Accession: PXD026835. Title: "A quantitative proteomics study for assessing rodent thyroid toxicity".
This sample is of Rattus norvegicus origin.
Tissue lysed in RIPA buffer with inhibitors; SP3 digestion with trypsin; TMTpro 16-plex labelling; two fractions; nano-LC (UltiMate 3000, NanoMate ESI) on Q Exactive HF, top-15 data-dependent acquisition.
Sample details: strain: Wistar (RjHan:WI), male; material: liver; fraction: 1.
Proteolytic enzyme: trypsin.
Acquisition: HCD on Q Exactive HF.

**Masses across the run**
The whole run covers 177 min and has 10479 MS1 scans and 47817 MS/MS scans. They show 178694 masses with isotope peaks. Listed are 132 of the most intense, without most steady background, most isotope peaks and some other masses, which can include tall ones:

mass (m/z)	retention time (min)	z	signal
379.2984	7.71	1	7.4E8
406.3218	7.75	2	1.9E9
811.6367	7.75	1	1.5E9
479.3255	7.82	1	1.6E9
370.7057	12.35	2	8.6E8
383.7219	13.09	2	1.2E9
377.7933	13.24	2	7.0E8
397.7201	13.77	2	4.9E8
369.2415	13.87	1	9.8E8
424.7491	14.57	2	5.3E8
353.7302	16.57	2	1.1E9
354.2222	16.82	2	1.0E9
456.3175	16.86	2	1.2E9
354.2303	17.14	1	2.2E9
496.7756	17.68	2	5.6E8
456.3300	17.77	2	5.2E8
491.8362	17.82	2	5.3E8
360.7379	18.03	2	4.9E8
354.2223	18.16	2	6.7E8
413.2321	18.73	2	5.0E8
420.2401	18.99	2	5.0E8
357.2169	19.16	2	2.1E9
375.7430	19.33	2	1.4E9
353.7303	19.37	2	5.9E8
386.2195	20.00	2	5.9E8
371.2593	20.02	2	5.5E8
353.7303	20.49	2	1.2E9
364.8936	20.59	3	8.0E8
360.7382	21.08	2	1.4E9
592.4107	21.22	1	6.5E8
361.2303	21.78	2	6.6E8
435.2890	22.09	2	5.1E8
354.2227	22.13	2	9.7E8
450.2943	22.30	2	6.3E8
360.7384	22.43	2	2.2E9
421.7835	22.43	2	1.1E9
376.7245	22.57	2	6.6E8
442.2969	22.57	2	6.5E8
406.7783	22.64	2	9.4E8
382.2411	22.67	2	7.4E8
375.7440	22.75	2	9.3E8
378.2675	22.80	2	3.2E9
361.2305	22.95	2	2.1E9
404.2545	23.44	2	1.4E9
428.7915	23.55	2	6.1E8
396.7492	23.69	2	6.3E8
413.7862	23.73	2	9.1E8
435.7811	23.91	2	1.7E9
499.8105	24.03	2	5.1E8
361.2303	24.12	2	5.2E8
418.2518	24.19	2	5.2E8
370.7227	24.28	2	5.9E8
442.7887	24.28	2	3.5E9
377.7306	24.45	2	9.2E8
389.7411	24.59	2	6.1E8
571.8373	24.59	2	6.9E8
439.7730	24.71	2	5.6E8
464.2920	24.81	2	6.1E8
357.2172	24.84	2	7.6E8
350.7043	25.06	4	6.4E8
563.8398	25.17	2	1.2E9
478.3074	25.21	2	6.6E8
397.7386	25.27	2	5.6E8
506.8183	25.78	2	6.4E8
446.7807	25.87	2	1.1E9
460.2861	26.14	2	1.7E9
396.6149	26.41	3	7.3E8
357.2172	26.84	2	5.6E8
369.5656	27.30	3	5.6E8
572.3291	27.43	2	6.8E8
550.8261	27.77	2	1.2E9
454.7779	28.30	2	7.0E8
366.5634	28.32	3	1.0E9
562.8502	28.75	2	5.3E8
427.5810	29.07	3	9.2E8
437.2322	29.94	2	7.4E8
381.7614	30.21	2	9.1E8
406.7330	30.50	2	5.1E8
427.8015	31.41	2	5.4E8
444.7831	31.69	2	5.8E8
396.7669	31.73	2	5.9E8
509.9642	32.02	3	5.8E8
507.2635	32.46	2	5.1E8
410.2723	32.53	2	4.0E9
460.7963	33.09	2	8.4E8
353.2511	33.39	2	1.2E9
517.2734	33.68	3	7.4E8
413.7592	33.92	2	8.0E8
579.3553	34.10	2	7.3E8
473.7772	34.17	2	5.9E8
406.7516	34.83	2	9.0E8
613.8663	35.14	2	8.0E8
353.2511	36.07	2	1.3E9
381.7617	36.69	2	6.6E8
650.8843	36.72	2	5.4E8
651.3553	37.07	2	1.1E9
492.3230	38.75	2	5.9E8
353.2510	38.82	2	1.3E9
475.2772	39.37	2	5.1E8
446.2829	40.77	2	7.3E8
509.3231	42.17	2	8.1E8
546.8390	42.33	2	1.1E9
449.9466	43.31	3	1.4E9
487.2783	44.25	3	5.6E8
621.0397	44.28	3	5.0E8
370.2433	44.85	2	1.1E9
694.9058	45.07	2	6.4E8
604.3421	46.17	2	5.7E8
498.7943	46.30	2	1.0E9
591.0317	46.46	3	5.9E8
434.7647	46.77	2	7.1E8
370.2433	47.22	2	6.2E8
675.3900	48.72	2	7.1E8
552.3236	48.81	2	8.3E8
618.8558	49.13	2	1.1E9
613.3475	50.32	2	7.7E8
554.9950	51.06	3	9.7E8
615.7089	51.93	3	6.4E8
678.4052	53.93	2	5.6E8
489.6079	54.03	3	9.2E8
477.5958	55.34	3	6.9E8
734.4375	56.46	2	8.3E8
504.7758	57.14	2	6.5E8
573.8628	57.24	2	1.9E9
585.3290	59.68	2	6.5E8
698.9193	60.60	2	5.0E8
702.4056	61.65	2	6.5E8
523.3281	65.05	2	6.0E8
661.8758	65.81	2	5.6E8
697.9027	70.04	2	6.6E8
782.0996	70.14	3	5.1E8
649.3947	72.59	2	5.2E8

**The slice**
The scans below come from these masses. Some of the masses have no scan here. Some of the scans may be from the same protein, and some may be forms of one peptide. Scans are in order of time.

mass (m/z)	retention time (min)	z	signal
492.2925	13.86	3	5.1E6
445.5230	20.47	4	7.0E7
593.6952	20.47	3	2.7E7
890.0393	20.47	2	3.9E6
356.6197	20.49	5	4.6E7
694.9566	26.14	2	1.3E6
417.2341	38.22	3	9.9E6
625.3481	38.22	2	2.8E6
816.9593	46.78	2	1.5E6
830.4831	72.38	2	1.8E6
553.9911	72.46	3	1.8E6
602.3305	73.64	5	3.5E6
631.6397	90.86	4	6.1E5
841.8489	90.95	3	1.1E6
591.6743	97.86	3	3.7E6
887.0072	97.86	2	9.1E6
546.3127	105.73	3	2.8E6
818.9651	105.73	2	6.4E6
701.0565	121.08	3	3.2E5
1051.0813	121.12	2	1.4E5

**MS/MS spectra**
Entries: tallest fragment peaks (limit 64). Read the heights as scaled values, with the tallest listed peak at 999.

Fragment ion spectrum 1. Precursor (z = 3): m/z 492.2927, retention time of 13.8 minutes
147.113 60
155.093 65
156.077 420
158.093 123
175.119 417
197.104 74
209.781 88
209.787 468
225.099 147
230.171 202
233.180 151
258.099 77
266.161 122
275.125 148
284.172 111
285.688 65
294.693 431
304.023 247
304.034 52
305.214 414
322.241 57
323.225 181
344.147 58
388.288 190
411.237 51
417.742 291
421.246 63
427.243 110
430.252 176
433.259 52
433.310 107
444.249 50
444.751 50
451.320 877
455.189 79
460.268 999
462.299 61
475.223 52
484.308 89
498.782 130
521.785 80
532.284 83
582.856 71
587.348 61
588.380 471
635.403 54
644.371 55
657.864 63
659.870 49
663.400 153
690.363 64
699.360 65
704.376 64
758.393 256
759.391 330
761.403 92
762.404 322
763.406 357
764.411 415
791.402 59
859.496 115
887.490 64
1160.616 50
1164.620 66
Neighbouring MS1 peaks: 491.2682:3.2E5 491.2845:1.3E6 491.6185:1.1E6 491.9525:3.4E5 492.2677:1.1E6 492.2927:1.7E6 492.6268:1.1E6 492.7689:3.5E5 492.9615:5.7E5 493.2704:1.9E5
Peptide: K(tmtpro)TESHHK(tmtpro)
Est. probability: 0.35
Other contenders: other (0.65)
Protein: Histone H2A type 1-C (P0C169) (or a close relative), if the peptide is right
Ion assignments: y2^2 294.693 | cleaved tag 305.214 | y1-H2O 433.310 | b5^2 444.249 | b5^2 isotope 444.751 | y1 451.320 | y6^2 521.785 | y2 588.380 | a3 635.403 | b3 663.400 | a5 859.496 | b5 887.490

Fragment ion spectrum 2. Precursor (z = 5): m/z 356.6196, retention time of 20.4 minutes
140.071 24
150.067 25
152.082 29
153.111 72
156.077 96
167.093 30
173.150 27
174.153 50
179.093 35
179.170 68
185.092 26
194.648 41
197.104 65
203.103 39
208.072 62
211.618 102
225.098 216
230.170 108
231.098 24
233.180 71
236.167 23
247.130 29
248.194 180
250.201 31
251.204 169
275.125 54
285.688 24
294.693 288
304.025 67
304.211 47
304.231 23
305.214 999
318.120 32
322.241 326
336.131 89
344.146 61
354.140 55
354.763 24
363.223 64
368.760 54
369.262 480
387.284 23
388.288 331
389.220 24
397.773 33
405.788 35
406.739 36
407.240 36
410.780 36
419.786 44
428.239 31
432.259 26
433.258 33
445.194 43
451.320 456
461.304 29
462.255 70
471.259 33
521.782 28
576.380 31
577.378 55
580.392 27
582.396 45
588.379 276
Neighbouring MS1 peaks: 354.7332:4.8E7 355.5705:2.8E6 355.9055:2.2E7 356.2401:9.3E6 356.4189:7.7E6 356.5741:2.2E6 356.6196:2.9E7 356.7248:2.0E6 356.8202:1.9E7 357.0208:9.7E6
Peptide: (tmtpro)-K(tmtpro)TESHHK(tmtpro)
Est. probability: 0.99
Protein: Histone H2A type 1-C (P0C169) (or a close relative)
Ion assignments: y2^2 294.693 | cleaved tag 305.214 | internal ESH-H2O 336.131 | internal ESH 354.140 | y3^2 363.223 | b1^2 369.262 | y4^2 406.739 | y4^2 isotope 407.240 | b2-H2O^2 410.780 | b2^2 419.786 | y1 451.320 | y5-H2O^2 462.255 | y5^2 471.259 | y6^2 521.782 | y2 588.379

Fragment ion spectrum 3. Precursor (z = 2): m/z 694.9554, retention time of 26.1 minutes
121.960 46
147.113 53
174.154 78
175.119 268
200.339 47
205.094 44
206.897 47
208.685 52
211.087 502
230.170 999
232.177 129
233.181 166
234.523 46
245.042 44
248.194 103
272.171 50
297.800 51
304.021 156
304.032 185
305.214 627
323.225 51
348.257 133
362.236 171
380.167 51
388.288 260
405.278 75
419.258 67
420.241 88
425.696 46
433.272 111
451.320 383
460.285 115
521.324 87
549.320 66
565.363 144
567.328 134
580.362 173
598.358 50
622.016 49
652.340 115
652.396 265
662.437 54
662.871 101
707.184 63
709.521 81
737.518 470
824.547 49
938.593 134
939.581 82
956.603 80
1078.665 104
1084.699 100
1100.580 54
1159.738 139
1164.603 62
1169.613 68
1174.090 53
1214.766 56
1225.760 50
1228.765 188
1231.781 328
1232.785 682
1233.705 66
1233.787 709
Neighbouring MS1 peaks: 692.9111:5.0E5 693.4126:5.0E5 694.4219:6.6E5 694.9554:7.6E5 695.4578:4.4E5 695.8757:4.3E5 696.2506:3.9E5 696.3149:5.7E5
Peptide: no confident match

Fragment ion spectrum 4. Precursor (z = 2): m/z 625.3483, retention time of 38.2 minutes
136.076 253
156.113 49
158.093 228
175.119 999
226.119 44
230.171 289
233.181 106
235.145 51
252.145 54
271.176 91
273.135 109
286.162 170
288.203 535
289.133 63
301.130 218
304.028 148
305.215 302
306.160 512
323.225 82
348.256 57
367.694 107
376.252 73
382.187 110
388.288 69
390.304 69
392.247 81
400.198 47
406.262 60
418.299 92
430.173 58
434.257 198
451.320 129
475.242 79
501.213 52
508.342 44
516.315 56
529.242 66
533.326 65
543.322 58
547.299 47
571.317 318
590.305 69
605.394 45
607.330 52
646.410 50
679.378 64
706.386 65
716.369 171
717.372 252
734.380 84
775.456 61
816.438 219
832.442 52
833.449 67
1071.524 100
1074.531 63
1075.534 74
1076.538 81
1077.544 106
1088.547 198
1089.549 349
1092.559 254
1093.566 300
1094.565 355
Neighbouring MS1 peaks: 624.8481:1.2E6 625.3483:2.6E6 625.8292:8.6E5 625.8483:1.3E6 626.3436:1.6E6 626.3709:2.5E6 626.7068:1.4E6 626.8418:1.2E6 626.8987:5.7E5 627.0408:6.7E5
Peptide: (tmtpro)-EHYVELR
Est. probability: 0.99
Protein: Nucleoside diphosphate kinase (Nme3, A6HCY6)
Ion assignments: immonium Y 136.076 | y1-NH3 158.093 | y1 175.119 | y2-NH3 271.176 | y2 288.203 | cleaved tag 305.215 | internal HYV 400.198 | a1 406.262 | b1 434.257 | y4 516.315 | internal HYVE 529.242 | a2 543.322 | b2 571.317 | y5 679.378 | a3 706.386 | b3-H2O 716.369 | b3 734.380 | y6 816.438 | b4 833.449

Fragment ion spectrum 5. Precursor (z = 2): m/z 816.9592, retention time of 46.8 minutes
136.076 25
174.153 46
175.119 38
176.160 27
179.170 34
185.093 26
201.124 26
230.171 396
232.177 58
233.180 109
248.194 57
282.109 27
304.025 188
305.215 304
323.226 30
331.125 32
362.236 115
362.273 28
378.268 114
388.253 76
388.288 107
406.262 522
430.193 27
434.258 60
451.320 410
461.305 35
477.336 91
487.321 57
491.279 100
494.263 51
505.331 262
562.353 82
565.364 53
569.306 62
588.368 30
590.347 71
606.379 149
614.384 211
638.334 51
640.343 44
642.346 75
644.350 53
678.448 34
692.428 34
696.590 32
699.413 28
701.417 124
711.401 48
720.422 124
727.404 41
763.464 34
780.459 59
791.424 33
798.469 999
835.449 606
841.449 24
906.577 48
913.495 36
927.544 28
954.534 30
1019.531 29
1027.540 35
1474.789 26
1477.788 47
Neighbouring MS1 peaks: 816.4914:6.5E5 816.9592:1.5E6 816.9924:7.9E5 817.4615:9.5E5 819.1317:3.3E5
Peptide: (tmtpro)-TVTNDPSYK(tmtpro)
Est. probability: 0.99
Protein: UDP-glucuronosyltransferase (Ugt2b34l1, F1LTB8)
Ion assignments: immonium Y 136.076 | internal PS 185.093 | internal VT 201.124 | cleaved tag 305.215 | internal TND 331.125 | a1 378.268 | b1 406.262 | internal VTND 430.193 | y1 451.320 | a2 477.336 | b2-H2O 487.321 | b2 505.331 | b3-H2O 588.368 | b3 606.379 | y2 614.384 | a4 692.428 | y3 701.417 | b4 720.422 | y4-H2O 780.459 | y4 798.469 | b5 835.449 | y5 913.495 | b7 1019.531 | y6 1027.540
Further peaks fit a co-eluting peptide: (tmtpro)-EGVHGGLINK(tmtpro) (2+), giving b2 491.279 | y2 565.364 | b3 590.347 | y3 678.448 | b4 727.404 | b6 841.449 | b7 954.534

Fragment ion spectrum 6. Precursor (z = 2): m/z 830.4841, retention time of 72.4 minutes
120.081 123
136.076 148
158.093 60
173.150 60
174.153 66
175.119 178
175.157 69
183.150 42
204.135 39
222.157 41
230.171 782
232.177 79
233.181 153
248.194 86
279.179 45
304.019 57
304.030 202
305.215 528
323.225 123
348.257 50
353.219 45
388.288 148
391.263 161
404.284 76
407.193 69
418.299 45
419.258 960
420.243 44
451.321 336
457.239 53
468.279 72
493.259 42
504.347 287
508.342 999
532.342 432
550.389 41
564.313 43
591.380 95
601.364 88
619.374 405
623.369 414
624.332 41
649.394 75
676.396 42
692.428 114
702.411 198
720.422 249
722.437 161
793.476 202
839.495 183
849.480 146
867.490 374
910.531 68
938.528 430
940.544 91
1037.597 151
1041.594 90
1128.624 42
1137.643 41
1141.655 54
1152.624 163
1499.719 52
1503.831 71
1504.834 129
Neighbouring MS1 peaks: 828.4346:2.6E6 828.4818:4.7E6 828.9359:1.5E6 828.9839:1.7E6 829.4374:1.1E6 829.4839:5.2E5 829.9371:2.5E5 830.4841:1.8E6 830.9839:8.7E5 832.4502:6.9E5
Peptide: (tmtpro)-NLSTFAVDGK(tmtpro)
Est. probability: 0.99
Protein: ES1 protein homolog, mitochondrial (P56571)
Ion assignments: immonium F 120.081 | cleaved tag 305.215 | a1 391.263 | internal STFA 407.193 | b1 419.258 | y1 451.321 | a2 504.347 | y2 508.342 | b2 532.342 | a3 591.380 | b3-H2O 601.364 | b3 619.374 | y3 623.369 | a4 692.428 | b4-H2O 702.411 | b4 720.422 | y4 722.437 | y5 793.476 | a5 839.495 | b5-H2O 849.480 | b5 867.490 | a6 910.531 | b6 938.528 | y6 940.544 | b7 1037.597 | y7 1041.594 | y8 1128.624 | b8 1152.624

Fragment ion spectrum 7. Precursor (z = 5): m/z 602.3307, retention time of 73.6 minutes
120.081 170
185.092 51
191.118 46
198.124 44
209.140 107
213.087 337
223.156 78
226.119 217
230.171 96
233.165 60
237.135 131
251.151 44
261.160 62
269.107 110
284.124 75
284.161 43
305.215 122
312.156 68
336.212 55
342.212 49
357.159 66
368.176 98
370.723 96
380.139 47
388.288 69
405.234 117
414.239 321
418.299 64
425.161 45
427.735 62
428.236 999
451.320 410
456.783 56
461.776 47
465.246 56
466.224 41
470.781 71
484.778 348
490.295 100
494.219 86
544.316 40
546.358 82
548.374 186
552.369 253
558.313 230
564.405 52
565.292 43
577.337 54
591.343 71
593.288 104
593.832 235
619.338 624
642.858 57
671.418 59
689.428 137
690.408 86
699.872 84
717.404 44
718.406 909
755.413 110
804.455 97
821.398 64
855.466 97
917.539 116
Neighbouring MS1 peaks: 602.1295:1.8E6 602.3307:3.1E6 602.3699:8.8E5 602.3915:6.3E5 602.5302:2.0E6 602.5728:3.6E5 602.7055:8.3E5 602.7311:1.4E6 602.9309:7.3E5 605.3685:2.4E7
Peptide: (tmtpro)-GGAEVHIFAPDVPQMHVIDHTK(tmtpro) as its M+1 isotope
Est. probability: 0.99
Protein: ES1 protein homolog, mitochondrial (P56571)
Ion assignments: immonium F 120.081 | internal PD-CO 185.092 | internal PQ-CO 198.124 | internal VH-CO 209.140 | internal PD 213.087 | internal HI-CO 223.156 | internal PQ 226.119 | internal IF-CO 233.165 | internal VH 237.135 | internal HI 251.151 | internal IF 261.160 | internal MH 269.107 | internal APD 284.124 | cleaved tag 305.215 | internal PDV 312.156 | y3-H2O^2 336.212 | internal PQM 357.159 | internal MHV 368.176 | b6^2 428.236 | y1 451.320 | internal HVID 465.246 | b7^2 484.778 | b3 490.295 | internal PQMH 494.219 | y2 552.369 | b8^2 558.313 | y7^2 577.337 | a4 591.343 | internal PQMHV 593.288 | b9^2 593.832 | b4 619.338 | y8^2 642.858 | y3-H2O 671.418 | y3 689.428 | a5 690.408 | b11^2 699.872 | b5 718.406 | y10^2 755.413 | y4 804.455 | b6 855.466 | y5 917.539

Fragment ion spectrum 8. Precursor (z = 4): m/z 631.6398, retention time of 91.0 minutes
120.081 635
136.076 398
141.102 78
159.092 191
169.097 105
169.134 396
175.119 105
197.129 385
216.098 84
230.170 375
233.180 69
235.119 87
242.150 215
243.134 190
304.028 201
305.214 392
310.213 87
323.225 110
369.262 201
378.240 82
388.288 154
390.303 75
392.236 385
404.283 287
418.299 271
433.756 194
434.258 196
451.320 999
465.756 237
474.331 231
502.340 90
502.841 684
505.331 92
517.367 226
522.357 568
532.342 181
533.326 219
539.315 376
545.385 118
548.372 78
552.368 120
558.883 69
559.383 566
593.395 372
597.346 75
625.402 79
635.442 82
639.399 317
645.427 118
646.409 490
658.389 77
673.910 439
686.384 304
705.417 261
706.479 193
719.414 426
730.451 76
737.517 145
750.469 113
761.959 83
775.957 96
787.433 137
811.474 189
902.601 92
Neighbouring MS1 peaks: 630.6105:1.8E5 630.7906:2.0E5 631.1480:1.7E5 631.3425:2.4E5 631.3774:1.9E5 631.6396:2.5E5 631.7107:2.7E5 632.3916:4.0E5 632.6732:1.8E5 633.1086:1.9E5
Peptide: (tmtpro)-K(tmtpro)PIGLC(cam)C(cam)IAPVLAAK(tmtpro)
Est. probability: 0.99
Protein: ES1 protein homolog, mitochondrial (P56571)
Ion assignments: cleaved tag 305.214 | internal PVL 310.213 | b1^2 369.262 | y1 451.320 | b3^2 474.331 | b4^2 502.841 | y2-NH3 505.331 | y2 522.357 | b5^2 559.383 | y3 593.395 | b6^2 639.399 | y4 706.479 | b7^2 719.414 | b1 737.517 | b8^2 775.957 | b9^2 811.474 | y6 902.601

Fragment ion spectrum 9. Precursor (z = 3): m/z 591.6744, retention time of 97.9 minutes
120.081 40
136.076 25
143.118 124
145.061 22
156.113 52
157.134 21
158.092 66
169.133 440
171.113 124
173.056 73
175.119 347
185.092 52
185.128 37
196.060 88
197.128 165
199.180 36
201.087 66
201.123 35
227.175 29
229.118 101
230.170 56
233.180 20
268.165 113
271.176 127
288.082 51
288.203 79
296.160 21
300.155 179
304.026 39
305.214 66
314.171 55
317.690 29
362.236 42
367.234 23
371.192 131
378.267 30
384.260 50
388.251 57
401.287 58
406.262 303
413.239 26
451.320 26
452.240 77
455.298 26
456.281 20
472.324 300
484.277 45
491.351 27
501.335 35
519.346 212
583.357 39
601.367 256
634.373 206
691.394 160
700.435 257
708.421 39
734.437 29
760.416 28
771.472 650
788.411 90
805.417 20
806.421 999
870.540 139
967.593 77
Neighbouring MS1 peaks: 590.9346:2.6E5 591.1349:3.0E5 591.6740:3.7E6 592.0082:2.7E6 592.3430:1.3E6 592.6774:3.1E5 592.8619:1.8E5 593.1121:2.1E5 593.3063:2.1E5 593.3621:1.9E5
Peptide: (tmtpro)-TLDGDPVAVEALLR
Est. probability: 0.99
Protein: Cysteine sulfinic acid decarboxylase (Csad, Q64611)
Ion assignments: internal VA-CO 143.118 | internal DG-CO 145.061 | internal AL-CO 157.134 | y1-NH3 158.092 | internal PV-CO 169.133 | internal VA 171.113 | internal DG 173.056 | y1 175.119 | internal AL 185.128 | internal PV 197.128 | internal LL-CO 199.180 | internal EA 201.087 | internal LD-CO 201.123 | internal LL 227.175 | internal LD 229.118 | internal PVA 268.165 | y2-NH3 271.176 | internal DGD 288.082 | y2 288.203 | internal EAL-H2O 296.160 | internal AVE 300.155 | cleaved tag 305.214 | internal EAL 314.171 | internal PVAV 367.234 | internal AVEA 371.192 | a1 378.267 | y3-NH3 384.260 | y3 401.287 | b1 406.262 | internal VEAL 413.239 | y4-NH3 455.298 | y4 472.324 | a2 491.351 | b2-H2O 501.335 | b2 519.346 | y5-H2O 583.357 | y5 601.367 | b3 634.373 | b4 691.394 | y6 700.435 | y7 771.472 | b5-H2O 788.411 | b5 806.421 | y8 870.540 | y9 967.593

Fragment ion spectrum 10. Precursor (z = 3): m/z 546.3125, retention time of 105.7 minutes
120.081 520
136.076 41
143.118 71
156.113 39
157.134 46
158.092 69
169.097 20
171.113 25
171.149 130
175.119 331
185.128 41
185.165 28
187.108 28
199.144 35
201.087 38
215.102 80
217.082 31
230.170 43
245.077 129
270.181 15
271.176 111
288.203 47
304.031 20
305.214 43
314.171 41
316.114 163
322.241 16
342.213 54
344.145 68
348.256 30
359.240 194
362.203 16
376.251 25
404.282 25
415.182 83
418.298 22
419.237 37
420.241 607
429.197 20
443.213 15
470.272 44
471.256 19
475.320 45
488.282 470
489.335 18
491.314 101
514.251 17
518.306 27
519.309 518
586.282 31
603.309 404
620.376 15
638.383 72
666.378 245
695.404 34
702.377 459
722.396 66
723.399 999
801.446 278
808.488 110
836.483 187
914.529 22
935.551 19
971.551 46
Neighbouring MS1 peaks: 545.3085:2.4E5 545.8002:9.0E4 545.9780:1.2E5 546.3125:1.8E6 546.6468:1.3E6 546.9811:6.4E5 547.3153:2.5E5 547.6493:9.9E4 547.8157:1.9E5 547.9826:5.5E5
Peptide: (tmtpro)-DVFGIVVDEAIR
Est. probability: 0.99
Protein: Cysteine sulfinic acid decarboxylase (Csad, Q64611)
Ion assignments: immonium F 120.081 | internal GI-CO 143.118 | internal AI-CO 157.134 | y1-NH3 158.092 | internal GI 171.113 | internal VV-CO 171.149 | y1 175.119 | internal AI 185.128 | internal VD-CO 187.108 | internal VV 199.144 | internal EA 201.087 | internal VD 215.102 | internal DE-CO 217.082 | internal DE 245.077 | internal GIV 270.181 | y2-NH3 271.176 | y2 288.203 | cleaved tag 305.214 | internal VVD 314.171 | internal DEA 316.114 | y3-NH3 342.213 | internal VDE 344.145 | y3 359.240 | internal VDEA 415.182 | b1 420.241 | internal DEAI 429.197 | internal VVDE 443.213 | y4-H2O 470.272 | y4-NH3 471.256 | y4 488.282 | a2 491.314 | b2 519.309 | y5-NH3 586.282 | y5 603.309 | a3 638.383 | b3 666.378 | a4 695.404 | y6 702.377 | b4 723.399 | y7 801.446 | a5 808.488 | b5 836.483 | y8 914.529 | b6 935.551 | y9 971.551

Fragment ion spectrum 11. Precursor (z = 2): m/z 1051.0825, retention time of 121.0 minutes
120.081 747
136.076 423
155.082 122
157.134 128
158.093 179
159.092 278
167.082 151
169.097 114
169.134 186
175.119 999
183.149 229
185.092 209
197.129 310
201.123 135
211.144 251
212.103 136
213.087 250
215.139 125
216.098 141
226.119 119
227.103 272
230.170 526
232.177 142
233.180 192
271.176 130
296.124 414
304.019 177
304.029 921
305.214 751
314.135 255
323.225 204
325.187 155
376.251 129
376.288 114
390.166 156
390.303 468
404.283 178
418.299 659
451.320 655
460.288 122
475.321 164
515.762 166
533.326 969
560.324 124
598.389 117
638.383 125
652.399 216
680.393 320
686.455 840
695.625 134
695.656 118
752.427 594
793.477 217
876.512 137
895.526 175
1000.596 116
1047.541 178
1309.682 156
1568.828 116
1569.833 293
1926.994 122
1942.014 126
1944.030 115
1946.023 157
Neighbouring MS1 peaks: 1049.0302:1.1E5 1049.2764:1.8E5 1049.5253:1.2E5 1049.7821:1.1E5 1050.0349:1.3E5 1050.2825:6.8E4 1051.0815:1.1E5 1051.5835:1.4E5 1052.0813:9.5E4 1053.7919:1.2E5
Peptide: (tmtpro)-LDFLTMSSTDLLTALR
Est. probability: 0.90
Protein: UDP-glucuronosyltransferase (Ugt2b34l1, F1LTB8)
Ion assignments: immonium F 120.081 | y1-NH3 158.093 | y1 175.119 | y2-NH3 271.176 | cleaved tag 305.214 | a1 390.303 | b1 418.299 | y4 460.288 | b2 533.326 | a3 652.399 | b3 680.393 | y6 686.455 | b4 793.477 | b5-H2O 876.512 | y14 1568.828

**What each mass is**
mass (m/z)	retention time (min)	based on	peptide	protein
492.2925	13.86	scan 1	K(tmtpro)TESHHK(tmtpro) (only a guess)	Histone H2A type 1-C (P0C169) (or a close relative), if the peptide is right
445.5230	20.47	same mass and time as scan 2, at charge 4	(tmtpro)-K(tmtpro)TESHHK(tmtpro)	Histone H2A type 1-C (P0C169) (or a close relative)
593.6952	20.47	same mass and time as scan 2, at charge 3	(tmtpro)-K(tmtpro)TESHHK(tmtpro)	Histone H2A type 1-C (P0C169) (or a close relative)
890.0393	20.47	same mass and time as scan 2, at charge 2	(tmtpro)-K(tmtpro)TESHHK(tmtpro)	Histone H2A type 1-C (P0C169) (or a close relative)
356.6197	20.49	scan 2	(tmtpro)-K(tmtpro)TESHHK(tmtpro)	Histone H2A type 1-C (P0C169) (or a close relative)
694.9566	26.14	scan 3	unknown	-
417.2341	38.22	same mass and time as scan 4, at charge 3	(tmtpro)-EHYVELR	Nme3
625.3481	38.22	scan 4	(tmtpro)-EHYVELR	Nme3
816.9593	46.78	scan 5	(tmtpro)-TVTNDPSYK(tmtpro)	Ugt2b34l1
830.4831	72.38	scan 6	(tmtpro)-NLSTFAVDGK(tmtpro)	ES1 protein homolog, mitochondrial (P56571)
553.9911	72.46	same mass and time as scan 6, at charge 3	(tmtpro)-NLSTFAVDGK(tmtpro)	ES1 protein homolog, mitochondrial (P56571)
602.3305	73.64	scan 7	(tmtpro)-GGAEVHIFAPDVPQMHVIDHTK(tmtpro) as its M+1 isotope	ES1 protein homolog, mitochondrial (P56571)
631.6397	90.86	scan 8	(tmtpro)-K(tmtpro)PIGLC(cam)C(cam)IAPVLAAK(tmtpro)	ES1 protein homolog, mitochondrial (P56571)
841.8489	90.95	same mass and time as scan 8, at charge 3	(tmtpro)-K(tmtpro)PIGLC(cam)C(cam)IAPVLAAK(tmtpro)	ES1 protein homolog, mitochondrial (P56571)
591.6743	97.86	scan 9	(tmtpro)-TLDGDPVAVEALLR	Csad
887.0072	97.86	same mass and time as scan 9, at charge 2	(tmtpro)-TLDGDPVAVEALLR	Csad
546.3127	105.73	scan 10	(tmtpro)-DVFGIVVDEAIR	Csad
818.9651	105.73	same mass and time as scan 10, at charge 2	(tmtpro)-DVFGIVVDEAIR	Csad
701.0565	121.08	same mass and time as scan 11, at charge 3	(tmtpro)-LDFLTMSSTDLLTALR	Ugt2b34l1
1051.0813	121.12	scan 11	(tmtpro)-LDFLTMSSTDLLTALR	Ugt2b34l1

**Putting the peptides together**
- Scans 5 and 11: 2 peptides of UDP-glucuronosyltransferase (Ugt2b34l1, F1LTB8). These scans cover residues 416-440 of its 530 residues.
- Scans 6, 7 and 8: 3 peptides of ES1 protein homolog, mitochondrial (P56571). These scans cover residues 71-92, 140-149 and 169-183 of its 266 residues.
- Scans 9 and 10: 2 peptides of Cysteine sulfinic acid decarboxylase (Csad, Q64611). These scans cover residues 9-34 of its 493 residues.